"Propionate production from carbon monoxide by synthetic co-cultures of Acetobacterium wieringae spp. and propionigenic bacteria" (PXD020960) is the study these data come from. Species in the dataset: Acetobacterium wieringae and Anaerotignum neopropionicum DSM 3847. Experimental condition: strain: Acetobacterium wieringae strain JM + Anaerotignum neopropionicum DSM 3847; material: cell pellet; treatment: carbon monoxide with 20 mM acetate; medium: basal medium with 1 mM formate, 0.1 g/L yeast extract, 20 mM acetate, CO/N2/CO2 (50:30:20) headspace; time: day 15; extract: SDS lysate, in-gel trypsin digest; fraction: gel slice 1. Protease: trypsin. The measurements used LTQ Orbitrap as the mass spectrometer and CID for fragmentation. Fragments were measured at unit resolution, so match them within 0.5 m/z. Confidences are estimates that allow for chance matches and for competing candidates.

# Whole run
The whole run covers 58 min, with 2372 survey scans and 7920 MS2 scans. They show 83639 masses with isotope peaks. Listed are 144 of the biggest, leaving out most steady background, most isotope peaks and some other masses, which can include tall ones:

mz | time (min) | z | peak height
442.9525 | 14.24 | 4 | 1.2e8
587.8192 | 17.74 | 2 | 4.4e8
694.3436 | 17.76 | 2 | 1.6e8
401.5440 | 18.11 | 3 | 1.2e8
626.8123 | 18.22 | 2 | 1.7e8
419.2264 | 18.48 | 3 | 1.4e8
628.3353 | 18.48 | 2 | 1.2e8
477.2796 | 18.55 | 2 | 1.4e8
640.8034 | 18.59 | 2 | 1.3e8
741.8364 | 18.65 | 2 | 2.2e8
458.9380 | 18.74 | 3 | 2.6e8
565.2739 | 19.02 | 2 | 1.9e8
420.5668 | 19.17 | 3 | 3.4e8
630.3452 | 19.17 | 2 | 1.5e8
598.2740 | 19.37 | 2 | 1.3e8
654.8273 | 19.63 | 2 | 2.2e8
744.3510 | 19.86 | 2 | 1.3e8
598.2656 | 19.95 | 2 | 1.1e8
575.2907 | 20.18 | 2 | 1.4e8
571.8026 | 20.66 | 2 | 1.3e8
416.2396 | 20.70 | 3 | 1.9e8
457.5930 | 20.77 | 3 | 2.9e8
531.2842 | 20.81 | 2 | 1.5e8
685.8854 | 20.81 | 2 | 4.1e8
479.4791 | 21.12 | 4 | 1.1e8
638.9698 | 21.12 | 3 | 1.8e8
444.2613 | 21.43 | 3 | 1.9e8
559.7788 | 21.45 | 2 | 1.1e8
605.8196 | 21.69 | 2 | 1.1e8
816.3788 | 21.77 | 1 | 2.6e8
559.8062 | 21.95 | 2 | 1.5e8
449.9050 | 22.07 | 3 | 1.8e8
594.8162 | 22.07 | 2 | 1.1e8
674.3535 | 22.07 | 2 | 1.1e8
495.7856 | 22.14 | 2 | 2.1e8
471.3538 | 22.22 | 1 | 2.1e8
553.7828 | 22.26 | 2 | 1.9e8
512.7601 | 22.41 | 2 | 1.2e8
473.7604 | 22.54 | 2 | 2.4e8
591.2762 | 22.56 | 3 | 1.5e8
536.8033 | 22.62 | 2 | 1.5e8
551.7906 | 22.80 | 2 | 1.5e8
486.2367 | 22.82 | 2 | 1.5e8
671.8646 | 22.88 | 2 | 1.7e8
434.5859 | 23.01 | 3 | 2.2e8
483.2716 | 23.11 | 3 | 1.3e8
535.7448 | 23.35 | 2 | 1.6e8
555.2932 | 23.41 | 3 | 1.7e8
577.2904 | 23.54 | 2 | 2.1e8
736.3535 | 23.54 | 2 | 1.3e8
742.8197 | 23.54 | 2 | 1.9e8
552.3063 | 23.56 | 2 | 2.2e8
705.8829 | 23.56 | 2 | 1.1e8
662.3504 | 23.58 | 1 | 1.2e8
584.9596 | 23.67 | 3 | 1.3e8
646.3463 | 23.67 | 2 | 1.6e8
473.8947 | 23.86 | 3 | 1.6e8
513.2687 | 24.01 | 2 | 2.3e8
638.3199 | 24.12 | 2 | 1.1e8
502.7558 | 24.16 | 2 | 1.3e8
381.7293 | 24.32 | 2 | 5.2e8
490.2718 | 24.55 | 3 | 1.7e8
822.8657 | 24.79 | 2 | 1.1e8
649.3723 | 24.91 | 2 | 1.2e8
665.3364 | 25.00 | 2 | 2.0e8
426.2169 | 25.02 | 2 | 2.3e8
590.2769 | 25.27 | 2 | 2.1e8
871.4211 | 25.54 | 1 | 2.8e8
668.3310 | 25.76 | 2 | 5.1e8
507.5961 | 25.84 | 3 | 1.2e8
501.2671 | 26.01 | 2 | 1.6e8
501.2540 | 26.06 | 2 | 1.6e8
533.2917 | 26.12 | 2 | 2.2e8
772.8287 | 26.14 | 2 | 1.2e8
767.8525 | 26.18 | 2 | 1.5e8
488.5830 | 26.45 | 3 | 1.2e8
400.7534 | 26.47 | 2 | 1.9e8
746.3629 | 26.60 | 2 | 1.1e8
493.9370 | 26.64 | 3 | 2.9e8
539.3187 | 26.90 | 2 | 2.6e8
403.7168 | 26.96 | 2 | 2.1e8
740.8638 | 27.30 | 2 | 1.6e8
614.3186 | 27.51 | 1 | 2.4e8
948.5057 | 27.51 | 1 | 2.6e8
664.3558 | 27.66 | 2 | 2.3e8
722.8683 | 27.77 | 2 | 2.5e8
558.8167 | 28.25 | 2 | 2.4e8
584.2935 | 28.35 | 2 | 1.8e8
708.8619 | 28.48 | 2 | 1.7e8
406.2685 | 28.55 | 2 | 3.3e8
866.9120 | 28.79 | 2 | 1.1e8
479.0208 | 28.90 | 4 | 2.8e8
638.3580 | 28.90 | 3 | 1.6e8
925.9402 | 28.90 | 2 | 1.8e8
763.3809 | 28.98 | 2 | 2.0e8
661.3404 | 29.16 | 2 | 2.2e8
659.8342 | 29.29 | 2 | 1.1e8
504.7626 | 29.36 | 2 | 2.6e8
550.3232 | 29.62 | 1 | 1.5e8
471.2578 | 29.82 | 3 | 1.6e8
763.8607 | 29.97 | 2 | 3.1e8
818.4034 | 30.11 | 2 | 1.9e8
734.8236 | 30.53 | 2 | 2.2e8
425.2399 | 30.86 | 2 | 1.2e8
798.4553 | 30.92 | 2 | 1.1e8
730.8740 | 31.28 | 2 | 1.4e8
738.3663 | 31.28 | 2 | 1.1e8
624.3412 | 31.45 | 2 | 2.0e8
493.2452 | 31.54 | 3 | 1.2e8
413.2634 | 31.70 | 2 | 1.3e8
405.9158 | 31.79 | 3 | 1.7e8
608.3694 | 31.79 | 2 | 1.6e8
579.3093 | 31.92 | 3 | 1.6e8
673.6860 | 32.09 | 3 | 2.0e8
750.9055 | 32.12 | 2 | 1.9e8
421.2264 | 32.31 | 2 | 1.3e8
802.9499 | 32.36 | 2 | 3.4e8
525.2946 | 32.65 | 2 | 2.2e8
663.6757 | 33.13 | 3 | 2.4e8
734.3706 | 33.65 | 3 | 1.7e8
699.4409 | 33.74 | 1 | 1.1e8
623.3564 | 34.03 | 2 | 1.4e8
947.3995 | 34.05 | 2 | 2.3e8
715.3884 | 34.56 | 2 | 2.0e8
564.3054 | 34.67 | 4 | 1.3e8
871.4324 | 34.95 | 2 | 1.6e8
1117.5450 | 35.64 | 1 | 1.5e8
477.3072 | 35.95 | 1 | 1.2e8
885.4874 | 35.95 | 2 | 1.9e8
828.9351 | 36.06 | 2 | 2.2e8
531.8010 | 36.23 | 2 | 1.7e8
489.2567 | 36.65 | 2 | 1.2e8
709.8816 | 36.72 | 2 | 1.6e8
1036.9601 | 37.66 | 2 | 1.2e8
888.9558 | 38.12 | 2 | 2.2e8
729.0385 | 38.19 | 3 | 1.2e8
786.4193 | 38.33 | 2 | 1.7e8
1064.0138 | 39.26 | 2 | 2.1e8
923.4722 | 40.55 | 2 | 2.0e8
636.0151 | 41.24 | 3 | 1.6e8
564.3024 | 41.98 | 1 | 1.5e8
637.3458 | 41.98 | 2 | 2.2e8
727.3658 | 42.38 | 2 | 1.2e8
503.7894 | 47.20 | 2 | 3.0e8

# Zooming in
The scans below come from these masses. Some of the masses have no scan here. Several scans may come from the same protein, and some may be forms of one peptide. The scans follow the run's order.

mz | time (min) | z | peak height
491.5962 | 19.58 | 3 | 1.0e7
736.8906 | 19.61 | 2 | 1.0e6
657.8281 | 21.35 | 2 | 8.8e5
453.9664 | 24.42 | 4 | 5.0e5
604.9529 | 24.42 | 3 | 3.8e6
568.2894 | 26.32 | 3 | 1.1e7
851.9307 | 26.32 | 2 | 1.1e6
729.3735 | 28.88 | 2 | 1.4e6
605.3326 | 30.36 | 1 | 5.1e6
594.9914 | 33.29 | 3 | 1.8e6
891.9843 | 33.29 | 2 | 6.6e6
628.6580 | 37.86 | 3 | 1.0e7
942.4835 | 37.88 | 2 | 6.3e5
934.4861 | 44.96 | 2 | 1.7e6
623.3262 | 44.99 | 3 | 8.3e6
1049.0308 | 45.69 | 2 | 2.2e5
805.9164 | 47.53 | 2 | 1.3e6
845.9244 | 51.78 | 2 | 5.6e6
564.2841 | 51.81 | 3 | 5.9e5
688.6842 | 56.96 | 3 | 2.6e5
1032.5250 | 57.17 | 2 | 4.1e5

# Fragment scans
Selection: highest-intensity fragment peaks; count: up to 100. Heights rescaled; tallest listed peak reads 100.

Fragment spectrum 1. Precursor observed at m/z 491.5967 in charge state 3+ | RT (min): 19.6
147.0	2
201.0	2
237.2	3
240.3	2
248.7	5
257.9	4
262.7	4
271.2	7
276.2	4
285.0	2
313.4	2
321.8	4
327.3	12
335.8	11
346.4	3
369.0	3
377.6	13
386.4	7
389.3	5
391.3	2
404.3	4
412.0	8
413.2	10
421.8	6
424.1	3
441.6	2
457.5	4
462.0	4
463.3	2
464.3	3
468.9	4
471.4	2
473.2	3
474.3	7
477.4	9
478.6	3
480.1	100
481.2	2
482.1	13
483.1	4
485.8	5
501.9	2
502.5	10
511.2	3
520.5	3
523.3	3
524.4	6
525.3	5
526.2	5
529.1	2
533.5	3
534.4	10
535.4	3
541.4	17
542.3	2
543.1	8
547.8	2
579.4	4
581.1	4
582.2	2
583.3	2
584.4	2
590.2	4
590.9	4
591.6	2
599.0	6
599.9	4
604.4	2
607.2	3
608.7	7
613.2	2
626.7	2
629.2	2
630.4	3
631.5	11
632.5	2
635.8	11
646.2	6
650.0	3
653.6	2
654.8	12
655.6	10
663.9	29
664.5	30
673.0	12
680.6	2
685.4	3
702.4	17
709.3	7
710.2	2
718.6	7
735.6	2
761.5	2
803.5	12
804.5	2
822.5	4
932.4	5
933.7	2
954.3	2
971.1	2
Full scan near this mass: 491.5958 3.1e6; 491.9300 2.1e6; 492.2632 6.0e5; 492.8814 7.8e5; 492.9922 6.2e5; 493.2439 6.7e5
Candidate: KQFHETAELLEK
Conf.: firm, 99%
From: Pyruvate, phosphate dikinase (ppdK_1, A0A1F2PIZ1, Acetobacterium wieringae)
Ion assignments: 276.2 y2; 335.8 b5++; 389.3 y3; 404.3 b3; 421.8 b7++; 477.4 b8-H2O++; 502.5 y4; 523.3 b4-H2O; 524.4 b4-NH3; 541.4 b4; 542.3 b4 M+1; 543.1 b9++; 631.5 y5; 632.5 y5 M+1; 663.9 b11++ or y11-H2O++; 673.0 y11++; 702.4 y6; 803.5 y7; 804.5 y7 M+1

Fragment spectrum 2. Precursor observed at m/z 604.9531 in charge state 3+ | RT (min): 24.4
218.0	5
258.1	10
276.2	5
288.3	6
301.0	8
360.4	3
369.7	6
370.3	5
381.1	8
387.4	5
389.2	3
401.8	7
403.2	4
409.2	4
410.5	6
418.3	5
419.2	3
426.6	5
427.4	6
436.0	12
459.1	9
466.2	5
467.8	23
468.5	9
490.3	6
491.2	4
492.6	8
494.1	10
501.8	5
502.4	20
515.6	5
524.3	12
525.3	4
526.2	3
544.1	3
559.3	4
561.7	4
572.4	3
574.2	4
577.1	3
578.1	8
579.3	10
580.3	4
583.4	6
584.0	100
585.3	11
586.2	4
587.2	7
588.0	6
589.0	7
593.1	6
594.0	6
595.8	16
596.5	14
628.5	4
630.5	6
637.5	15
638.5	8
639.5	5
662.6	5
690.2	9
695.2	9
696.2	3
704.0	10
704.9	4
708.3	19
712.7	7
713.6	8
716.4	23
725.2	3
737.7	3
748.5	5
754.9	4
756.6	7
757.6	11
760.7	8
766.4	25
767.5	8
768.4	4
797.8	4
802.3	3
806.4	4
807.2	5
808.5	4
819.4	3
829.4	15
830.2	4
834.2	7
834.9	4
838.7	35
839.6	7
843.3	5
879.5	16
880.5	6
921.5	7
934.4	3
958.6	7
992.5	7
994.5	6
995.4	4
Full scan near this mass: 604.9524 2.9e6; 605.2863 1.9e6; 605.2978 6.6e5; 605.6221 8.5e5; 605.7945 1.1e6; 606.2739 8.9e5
Candidate: HYKDM[Oxidation]QDIEFTIEK
Conf.: firm, 99%
From: Pyruvate, phosphate dikinase (ppdK_1, A0A1F2PIZ1, Acetobacterium wieringae)
Ion assignments: 258.1 y2-H2O; 276.2 y2; 389.2 y3; 467.8 b7++; 490.3 y4; 524.3 b8++; 637.5 y5; 704.0 b11-H2O++; 766.4 y6; 767.5 y6 M+1; 819.4 b6; 829.4 y13-H2O++; 838.7 y13++; 879.5 y7; 880.5 y7 M+1; 934.4 b7; 994.5 y8; 995.4 y8 M+1

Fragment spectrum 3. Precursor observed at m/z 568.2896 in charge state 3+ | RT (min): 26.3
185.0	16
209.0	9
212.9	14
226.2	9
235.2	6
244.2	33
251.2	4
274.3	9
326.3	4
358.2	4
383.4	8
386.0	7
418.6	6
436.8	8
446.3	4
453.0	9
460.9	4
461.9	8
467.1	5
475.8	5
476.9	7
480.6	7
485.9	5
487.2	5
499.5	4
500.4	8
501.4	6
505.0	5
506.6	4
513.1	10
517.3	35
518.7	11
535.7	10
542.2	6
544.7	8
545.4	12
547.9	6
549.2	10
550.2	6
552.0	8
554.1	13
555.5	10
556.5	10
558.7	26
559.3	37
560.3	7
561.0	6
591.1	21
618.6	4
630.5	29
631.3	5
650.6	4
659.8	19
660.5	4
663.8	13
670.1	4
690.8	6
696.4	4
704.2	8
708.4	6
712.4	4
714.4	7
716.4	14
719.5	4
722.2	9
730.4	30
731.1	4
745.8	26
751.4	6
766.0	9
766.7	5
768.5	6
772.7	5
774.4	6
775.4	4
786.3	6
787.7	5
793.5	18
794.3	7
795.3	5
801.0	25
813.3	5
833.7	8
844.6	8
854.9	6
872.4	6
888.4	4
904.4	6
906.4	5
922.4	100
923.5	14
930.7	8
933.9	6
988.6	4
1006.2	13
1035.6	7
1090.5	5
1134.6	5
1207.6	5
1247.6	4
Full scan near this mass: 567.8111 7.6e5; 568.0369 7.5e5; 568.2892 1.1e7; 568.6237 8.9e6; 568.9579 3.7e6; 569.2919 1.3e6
Candidate: IVKDETGEDFPLDPK
Conf.: firm, 98%
From: Pyruvate, phosphate dikinase (ppdK_1, A0A1F2PIZ1, Acetobacterium wieringae)
Ion assignments: 226.2 y2-H2O; 244.2 y2; 436.8 b8++; 558.7 b10-H2O++; 663.8 b12-H2O++; 716.4 y6; 730.4 b13++; 745.8 y13++; 872.4 b8; 1134.6 b10; 1247.6 y11

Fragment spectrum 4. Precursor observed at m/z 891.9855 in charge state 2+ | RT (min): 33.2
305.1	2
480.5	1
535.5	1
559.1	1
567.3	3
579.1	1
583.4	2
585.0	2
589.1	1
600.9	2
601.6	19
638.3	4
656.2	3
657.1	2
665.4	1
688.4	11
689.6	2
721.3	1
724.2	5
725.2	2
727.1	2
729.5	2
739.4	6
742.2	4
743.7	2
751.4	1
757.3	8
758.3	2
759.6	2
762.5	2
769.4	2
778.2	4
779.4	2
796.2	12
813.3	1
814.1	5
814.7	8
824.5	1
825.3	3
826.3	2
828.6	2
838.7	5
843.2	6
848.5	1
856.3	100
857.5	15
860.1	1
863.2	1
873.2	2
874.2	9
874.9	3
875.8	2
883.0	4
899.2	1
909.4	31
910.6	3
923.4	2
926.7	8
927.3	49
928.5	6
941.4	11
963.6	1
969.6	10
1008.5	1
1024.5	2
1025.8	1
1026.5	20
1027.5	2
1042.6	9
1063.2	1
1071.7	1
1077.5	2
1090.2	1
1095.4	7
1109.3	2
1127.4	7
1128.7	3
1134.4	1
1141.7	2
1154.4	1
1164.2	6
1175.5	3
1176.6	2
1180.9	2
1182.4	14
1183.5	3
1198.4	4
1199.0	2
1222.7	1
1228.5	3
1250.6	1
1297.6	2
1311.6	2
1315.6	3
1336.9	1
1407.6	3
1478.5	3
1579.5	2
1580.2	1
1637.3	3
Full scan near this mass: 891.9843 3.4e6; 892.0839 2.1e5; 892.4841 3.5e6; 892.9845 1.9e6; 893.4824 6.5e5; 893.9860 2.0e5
Candidate: SAAELLATGLPASPGAATGK
Conf.: firm, 99%
From: Pyruvate, phosphate dikinase (ppdK_1, A0A1F2PIZ1, Acetobacterium wieringae)
Ion assignments: 305.1 y3; 567.3 b6-H2O; 638.3 b7-H2O; 656.2 b7; 688.4 y8; 689.6 y8 M+1; 739.4 b8-H2O; 742.2 y9-NH3; 757.3 b8; 758.3 b8 M+1; 796.2 b9-H2O; 814.1 b9; 856.3 y10; 857.5 y10 M+1; 883.0 precursor-H2O++; 909.4 b10-H2O; 910.6 b10-H2O M+1; 927.3 b10; 928.5 b10 M+1; 969.6 y11; 1026.5 y12; 1027.5 y12 M+1; 1077.5 b12-H2O; 1095.4 b12; 1127.4 y13; 1182.4 b13; 1183.5 b13 M+1; 1198.4 y14; 1478.5 b17; 1579.5 b18

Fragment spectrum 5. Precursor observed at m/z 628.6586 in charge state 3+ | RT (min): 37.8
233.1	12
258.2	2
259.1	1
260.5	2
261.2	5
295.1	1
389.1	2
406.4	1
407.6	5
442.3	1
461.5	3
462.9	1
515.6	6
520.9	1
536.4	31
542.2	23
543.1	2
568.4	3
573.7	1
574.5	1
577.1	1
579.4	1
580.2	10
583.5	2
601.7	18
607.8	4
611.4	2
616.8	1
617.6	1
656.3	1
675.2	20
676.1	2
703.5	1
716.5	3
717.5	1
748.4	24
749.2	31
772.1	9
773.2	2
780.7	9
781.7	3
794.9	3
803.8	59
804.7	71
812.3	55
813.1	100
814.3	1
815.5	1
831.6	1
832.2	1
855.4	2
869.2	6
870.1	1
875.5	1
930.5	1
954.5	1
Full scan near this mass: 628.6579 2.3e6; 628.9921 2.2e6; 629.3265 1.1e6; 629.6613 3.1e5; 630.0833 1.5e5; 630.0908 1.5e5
Candidate: FIQM[Oxidation]FGDVVQEIGKEK
Conf.: firm, 99%
From: Pyruvate, phosphate dikinase (ppdK_1, A0A1F2PIZ1, Acetobacterium wieringae)
Ion assignments: 233.1 a2; 261.2 b2; 389.1 b3; 461.5 y4; 515.6 y9++; 536.4 b4; 542.2 y14+++; 601.7 y11++; 675.2 y12++; 748.4 y13++; 804.7 b14++; 812.3 y14++; 855.4 b7; 869.2 y15++

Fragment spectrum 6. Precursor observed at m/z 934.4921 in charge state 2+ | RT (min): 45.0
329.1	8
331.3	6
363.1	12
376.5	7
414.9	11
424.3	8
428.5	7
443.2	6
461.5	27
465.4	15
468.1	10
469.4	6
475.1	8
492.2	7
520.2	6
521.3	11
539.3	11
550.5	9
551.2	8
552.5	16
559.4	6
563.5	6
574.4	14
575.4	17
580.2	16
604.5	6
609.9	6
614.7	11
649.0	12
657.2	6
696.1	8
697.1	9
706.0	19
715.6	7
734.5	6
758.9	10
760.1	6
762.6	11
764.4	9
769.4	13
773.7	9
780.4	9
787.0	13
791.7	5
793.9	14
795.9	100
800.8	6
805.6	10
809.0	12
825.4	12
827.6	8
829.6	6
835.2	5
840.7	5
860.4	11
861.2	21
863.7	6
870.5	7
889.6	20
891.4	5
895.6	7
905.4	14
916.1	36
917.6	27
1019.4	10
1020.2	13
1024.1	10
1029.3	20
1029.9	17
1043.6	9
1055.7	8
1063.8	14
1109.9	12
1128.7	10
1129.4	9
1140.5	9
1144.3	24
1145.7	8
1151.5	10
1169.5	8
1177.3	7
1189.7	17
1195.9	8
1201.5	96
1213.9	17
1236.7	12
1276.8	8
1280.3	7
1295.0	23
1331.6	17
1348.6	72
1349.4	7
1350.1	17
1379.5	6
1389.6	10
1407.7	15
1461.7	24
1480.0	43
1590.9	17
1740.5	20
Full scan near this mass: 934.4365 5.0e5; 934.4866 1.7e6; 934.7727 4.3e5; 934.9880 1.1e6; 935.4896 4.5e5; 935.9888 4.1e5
Compared with scan 5, this peptide measures about 15.98 Da lighter. Shared peaks include that scan's y4. Moved by the same mass, divided by the ion's charge: that scan's b4 to 520.2, y15++ to 861.2.
Candidate: FIQMFGDVVQEIGKEK
Conf.: firm, 99%
From: Pyruvate, phosphate dikinase (ppdK_1, A0A1F2PIZ1, Acetobacterium wieringae)
Ion assignments: 443.2 y4-H2O; 461.5 y4; 492.2 a4; 520.2 b4; 574.4 y5; 861.2 y15++; 1201.5 y11; 1331.6 y12-NH3; 1348.6 y12; 1349.4 y12 M+1; 1407.7 b12; 1461.7 y13-H2O; 1480.0 y13; 1590.9 y14-NH3

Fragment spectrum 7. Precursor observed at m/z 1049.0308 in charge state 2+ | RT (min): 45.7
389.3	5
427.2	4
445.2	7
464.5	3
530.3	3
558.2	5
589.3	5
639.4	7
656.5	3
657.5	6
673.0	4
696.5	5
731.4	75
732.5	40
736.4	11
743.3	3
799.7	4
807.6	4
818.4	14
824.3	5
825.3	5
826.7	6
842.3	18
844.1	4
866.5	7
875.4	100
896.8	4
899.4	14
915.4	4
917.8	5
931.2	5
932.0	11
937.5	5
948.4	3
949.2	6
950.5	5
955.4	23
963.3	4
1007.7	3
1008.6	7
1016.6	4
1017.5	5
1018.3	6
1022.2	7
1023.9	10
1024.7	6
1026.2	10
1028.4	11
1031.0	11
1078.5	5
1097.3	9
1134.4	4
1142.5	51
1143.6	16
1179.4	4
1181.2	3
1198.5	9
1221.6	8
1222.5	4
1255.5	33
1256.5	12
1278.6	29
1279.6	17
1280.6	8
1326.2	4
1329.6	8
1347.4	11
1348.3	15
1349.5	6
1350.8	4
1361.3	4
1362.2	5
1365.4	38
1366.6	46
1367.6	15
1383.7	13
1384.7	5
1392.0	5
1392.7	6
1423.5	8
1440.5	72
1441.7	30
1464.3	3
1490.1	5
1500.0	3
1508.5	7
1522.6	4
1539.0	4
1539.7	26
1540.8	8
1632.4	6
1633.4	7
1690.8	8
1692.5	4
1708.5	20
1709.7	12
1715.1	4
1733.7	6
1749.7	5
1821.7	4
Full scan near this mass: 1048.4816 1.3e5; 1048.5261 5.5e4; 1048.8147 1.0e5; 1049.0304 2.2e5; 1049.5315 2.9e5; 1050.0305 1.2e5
Candidate: LSDEIVGQINEYM[Oxidation]SILEK
Conf.: firm, 99%
From: Pyruvate, phosphate dikinase (ppdK_1, A0A1F2PIZ1, Acetobacterium wieringae)
Ion assignments: 389.3 y3; 427.2 b4-H2O; 445.2 b4; 530.3 a5; 558.2 b5; 589.3 y5; 736.4 y6; 824.3 b8-H2O; 825.3 b8-NH3; 842.3 b8; 899.4 y7; 937.5 b9-H2O; 955.4 b9; 1028.4 y8; 1142.5 y9; 1143.6 y9 M+1; 1198.5 b11; 1255.5 y10; 1256.5 y10 M+1; 1366.6 y11-NH3; 1367.6 y11-NH3 M+1; 1383.7 y11; 1384.7 y11 M+1; 1423.5 y12-NH3; 1440.5 y12; 1441.7 y12 M+1; 1508.5 b13; 1522.6 y13-NH3; 1539.7 y13; 1540.8 y13 M+1; 1690.8 b15-H2O; 1708.5 b15; 1709.7 b15 M+1; 1821.7 b16

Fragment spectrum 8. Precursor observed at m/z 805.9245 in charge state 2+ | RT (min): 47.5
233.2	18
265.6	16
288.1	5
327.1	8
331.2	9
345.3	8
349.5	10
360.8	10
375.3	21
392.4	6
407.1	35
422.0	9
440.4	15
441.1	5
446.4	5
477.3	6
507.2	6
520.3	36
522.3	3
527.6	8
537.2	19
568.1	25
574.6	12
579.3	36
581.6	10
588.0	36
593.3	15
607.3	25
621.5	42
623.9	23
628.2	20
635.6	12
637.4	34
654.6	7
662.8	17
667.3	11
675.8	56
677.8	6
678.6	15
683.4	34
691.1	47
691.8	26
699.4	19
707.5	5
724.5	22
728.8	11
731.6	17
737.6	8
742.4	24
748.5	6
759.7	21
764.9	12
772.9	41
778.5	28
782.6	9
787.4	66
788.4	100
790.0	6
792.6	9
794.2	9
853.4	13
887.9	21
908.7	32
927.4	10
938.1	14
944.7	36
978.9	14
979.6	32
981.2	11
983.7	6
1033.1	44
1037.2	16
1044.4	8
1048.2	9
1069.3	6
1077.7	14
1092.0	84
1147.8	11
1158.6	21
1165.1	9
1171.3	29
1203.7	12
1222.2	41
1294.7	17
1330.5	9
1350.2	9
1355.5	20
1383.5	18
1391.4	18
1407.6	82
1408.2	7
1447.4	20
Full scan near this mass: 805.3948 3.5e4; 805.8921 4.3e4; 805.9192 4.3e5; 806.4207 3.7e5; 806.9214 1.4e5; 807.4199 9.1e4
Candidate: FIQMFGDVVQEIGK
Conf.: good, 90%
From: Pyruvate, phosphate dikinase (ppdK_1, A0A1F2PIZ1, Acetobacterium wieringae)
Ion assignments: 233.2 a2; 446.4 y4; 520.3 b4; 574.6 y5; 667.3 b5; 675.8 y12++; 707.5 b6-NH3; 724.5 b6; 772.9 y7; 944.7 y9; 1092.0 y10; 1147.8 b10-H2O; 1294.7 b11

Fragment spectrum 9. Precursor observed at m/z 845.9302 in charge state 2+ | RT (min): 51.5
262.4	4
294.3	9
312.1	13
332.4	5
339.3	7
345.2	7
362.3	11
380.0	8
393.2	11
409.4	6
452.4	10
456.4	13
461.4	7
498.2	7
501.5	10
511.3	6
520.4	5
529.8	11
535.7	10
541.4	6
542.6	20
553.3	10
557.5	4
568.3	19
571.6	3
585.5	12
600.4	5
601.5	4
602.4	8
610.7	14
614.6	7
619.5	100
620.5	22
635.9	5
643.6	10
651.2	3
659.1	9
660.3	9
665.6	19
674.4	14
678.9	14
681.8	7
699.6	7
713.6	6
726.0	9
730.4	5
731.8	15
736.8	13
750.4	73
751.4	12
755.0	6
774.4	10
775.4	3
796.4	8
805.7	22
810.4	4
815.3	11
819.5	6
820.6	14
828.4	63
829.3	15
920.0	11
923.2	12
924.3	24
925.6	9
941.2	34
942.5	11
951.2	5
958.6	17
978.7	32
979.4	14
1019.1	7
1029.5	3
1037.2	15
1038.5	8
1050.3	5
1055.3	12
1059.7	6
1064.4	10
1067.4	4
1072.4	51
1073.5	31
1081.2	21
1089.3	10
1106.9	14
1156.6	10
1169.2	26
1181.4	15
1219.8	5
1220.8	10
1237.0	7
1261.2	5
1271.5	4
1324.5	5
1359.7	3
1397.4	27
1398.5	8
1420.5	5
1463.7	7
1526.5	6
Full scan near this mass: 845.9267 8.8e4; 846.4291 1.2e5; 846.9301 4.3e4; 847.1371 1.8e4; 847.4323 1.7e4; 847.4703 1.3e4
Candidate: DINELQDIMPEVFK
Conf.: good, 90%
From: Pyruvate, phosphate dikinase (ppdK_1, A0A1F2PIZ1, Acetobacterium wieringae)
Ion assignments: 294.3 y2; 393.2 y3; 568.3 b5-NH3; 585.5 b5; 619.5 y5; 620.5 y5 M+1; 731.8 y12++; 750.4 y6; 751.4 y6 M+1; 810.4 b7-H2O; 828.4 b7; 829.3 b7 M+1; 924.3 b8-NH3; 941.2 b8; 978.7 y8; 1055.3 b9-NH3; 1072.4 b9; 1073.5 b9 M+1; 1397.4 b12; 1398.5 b12 M+1

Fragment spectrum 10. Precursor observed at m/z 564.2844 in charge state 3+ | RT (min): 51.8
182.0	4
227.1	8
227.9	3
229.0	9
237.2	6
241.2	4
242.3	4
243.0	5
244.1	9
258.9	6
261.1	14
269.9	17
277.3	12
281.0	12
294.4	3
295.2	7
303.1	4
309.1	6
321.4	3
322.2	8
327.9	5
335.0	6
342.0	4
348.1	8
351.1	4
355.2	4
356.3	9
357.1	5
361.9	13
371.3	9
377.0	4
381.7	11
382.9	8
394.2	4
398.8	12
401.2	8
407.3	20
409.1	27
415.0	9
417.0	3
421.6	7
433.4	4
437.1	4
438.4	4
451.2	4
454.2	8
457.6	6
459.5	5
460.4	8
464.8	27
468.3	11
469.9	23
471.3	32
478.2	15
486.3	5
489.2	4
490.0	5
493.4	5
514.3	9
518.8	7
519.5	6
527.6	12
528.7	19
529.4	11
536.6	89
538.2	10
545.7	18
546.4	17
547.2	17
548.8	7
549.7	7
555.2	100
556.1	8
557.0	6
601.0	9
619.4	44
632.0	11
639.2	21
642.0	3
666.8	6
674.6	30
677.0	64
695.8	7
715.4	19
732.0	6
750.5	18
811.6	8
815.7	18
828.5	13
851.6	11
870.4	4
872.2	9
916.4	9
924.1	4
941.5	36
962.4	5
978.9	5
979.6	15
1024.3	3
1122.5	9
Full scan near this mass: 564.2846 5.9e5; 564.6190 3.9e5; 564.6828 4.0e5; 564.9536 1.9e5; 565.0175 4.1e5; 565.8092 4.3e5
The same neutral mass as scan 9, in a different charge state and at about the same time. Shared peaks include scan 9's b7, b8, y5, y6 and y12++.
Candidate: DINELQDIMPEVFK
Conf.: good, 90%
From: Pyruvate, phosphate dikinase (ppdK_1, A0A1F2PIZ1, Acetobacterium wieringae)
Ion assignments: 277.3 y2-NH3; 415.0 b7++; 454.2 b4-H2O; 471.3 b8++; 490.0 y8++; 536.6 b9++; 619.4 y5; 732.0 y12++; 750.5 y6; 828.5 b7; 941.5 b8

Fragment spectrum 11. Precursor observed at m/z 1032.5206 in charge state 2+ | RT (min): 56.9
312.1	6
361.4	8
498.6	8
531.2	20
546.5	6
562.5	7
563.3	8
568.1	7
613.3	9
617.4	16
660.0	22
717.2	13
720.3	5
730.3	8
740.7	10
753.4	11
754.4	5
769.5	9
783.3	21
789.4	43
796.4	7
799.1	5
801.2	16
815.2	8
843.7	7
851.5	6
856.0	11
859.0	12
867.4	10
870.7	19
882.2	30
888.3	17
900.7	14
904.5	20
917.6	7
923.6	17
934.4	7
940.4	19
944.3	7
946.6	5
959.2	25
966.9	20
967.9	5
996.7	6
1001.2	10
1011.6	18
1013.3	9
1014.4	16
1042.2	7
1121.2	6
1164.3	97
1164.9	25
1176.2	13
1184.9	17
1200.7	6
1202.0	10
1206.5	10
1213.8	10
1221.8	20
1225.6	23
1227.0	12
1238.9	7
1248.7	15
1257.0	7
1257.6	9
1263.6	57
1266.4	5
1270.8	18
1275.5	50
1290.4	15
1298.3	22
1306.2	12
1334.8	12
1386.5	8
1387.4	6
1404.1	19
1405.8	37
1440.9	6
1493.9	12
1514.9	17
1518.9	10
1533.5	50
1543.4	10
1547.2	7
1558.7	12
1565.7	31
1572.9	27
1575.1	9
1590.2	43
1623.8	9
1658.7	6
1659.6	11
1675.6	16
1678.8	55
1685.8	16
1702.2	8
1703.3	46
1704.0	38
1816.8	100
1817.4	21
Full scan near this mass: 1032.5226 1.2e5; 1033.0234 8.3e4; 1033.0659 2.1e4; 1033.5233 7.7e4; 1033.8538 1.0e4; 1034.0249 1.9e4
Candidate: TAAAAIC[Carbamidomethyl]AAVEM[Oxidation]VEEGLITK
Conf.: firm, 99%
From: Pyruvate, phosphate dikinase (ppdK_1, A0A1F2PIZ1, Acetobacterium wieringae)
Ion assignments: 531.2 y5; 730.3 b8; 783.3 b9-H2O or y14++; 789.4 y7; 801.2 b9; 888.3 y8; 946.6 y18++; 1164.3 y10; 1257.6 b13-H2O; 1263.6 y11; 1275.5 b13; 1334.8 y12; 1386.5 b14-H2O; 1387.4 b14-H2O M+1; 1405.8 y13; 1533.5 b15; 1565.7 y14; 1678.8 y15; 1685.8 b17-H2O; 1704.0 b17; 1816.8 b18

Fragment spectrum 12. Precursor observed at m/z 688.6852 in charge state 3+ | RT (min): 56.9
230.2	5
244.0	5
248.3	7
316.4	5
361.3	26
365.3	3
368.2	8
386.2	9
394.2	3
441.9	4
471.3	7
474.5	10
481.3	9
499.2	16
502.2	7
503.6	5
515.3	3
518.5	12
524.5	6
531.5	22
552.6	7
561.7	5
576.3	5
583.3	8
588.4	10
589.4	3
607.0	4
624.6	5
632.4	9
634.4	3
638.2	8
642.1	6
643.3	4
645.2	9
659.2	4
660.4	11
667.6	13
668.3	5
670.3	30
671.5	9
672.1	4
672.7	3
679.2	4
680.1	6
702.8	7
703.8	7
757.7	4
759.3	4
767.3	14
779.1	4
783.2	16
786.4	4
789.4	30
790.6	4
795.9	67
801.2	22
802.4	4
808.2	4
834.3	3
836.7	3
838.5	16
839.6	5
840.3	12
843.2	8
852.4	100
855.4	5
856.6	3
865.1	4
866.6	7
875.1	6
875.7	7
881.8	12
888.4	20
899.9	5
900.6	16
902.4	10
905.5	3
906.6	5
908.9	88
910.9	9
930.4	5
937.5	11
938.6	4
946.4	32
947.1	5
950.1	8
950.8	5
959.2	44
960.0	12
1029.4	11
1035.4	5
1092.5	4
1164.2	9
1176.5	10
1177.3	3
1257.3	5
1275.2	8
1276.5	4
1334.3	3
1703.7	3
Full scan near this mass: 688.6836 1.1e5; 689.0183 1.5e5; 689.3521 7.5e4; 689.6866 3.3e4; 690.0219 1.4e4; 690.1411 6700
The same neutral mass as scan 11, at another charge and at about the same time. Recurring here: scan 11's b9, b17, y5, y7, y8 and y18++.
Candidate: TAAAAIC[Carbamidomethyl]AAVEM[Oxidation]VEEGLITK
Conf.: firm, 99%
From: Pyruvate, phosphate dikinase (ppdK_1, A0A1F2PIZ1, Acetobacterium wieringae)
Ion assignments: 230.2 y2-H2O; 244.0 b3; 248.3 y2; 361.3 y3; 368.2 b5-H2O; 386.2 b5; 481.3 b6-H2O; 499.2 b6; 515.3 b11++; 518.5 y9++; 531.5 y5; 632.4 y11++; 638.2 b13++; 659.2 b7; 660.4 y6; 667.6 y12++; 702.8 b14++; 767.3 b15++; 783.2 y14++ or b9-H2O; 789.4 y7; 790.6 y7 M+1; 795.9 b16++; 801.2 b9; 802.4 b9 M+1; 840.3 y15++; 852.4 b17++; 888.4 y8; 902.4 y17-NH3++ or y17-H2O++; 908.9 b18++; 910.9 y17++; 937.5 y18-H2O++; 946.4 y18++; 959.2 b19++; 1029.4 b11; 1035.4 y9; 1176.5 b12; 1177.3 b12 M+1; 1703.7 b17

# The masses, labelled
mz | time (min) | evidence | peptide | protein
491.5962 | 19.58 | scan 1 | KQFHETAELLEK | Pyruvate, phosphate dikinase (A0A1F2PIZ1)
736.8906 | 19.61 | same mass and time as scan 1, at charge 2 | KQFHETAELLEK | Pyruvate, phosphate dikinase (A0A1F2PIZ1)
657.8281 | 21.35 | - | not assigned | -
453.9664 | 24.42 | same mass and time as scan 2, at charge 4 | HYKDM[Oxidation]QDIEFTIEK | Pyruvate, phosphate dikinase (A0A1F2PIZ1)
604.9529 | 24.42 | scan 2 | HYKDM[Oxidation]QDIEFTIEK | Pyruvate, phosphate dikinase (A0A1F2PIZ1)
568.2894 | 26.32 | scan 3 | IVKDETGEDFPLDPK | Pyruvate, phosphate dikinase (A0A1F2PIZ1)
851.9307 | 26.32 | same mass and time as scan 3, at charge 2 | IVKDETGEDFPLDPK | Pyruvate, phosphate dikinase (A0A1F2PIZ1)
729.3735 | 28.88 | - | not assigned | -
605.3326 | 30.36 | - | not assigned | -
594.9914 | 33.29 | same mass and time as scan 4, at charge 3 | SAAELLATGLPASPGAATGK | Pyruvate, phosphate dikinase (A0A1F2PIZ1)
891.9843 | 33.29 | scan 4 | SAAELLATGLPASPGAATGK | Pyruvate, phosphate dikinase (A0A1F2PIZ1)
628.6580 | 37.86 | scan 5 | FIQM[Oxidation]FGDVVQEIGKEK | Pyruvate, phosphate dikinase (A0A1F2PIZ1)
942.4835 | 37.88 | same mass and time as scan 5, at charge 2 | FIQM[Oxidation]FGDVVQEIGKEK | Pyruvate, phosphate dikinase (A0A1F2PIZ1)
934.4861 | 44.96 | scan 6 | FIQMFGDVVQEIGKEK | Pyruvate, phosphate dikinase (A0A1F2PIZ1)
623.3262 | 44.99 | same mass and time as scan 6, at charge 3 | FIQMFGDVVQEIGKEK | Pyruvate, phosphate dikinase (A0A1F2PIZ1)
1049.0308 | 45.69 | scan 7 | LSDEIVGQINEYM[Oxidation]SILEK | Pyruvate, phosphate dikinase (A0A1F2PIZ1)
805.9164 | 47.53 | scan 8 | FIQMFGDVVQEIGK | Pyruvate, phosphate dikinase (A0A1F2PIZ1)
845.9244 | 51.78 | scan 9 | DINELQDIMPEVFK | Pyruvate, phosphate dikinase (A0A1F2PIZ1)
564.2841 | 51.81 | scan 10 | DINELQDIMPEVFK | Pyruvate, phosphate dikinase (A0A1F2PIZ1)
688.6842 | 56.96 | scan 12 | TAAAAIC[Carbamidomethyl]AAVEM[Oxidation]VEEGLITK | Pyruvate, phosphate dikinase (A0A1F2PIZ1)
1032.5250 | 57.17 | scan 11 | TAAAAIC[Carbamidomethyl]AAVEM[Oxidation]VEEGLITK | Pyruvate, phosphate dikinase (A0A1F2PIZ1)

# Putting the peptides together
- Scans 1, 2, 3, 4, 5, 6, 7, 8, 9, 10, 11 and 12: 9 peptides of Pyruvate, phosphate dikinase (ppdK_1, A0A1F2PIZ1, Acetobacterium wieringae). These scans cover residues 58-75, 137-152, 187-201, 290-328, 342-361 and 387-406 of its 881 residues.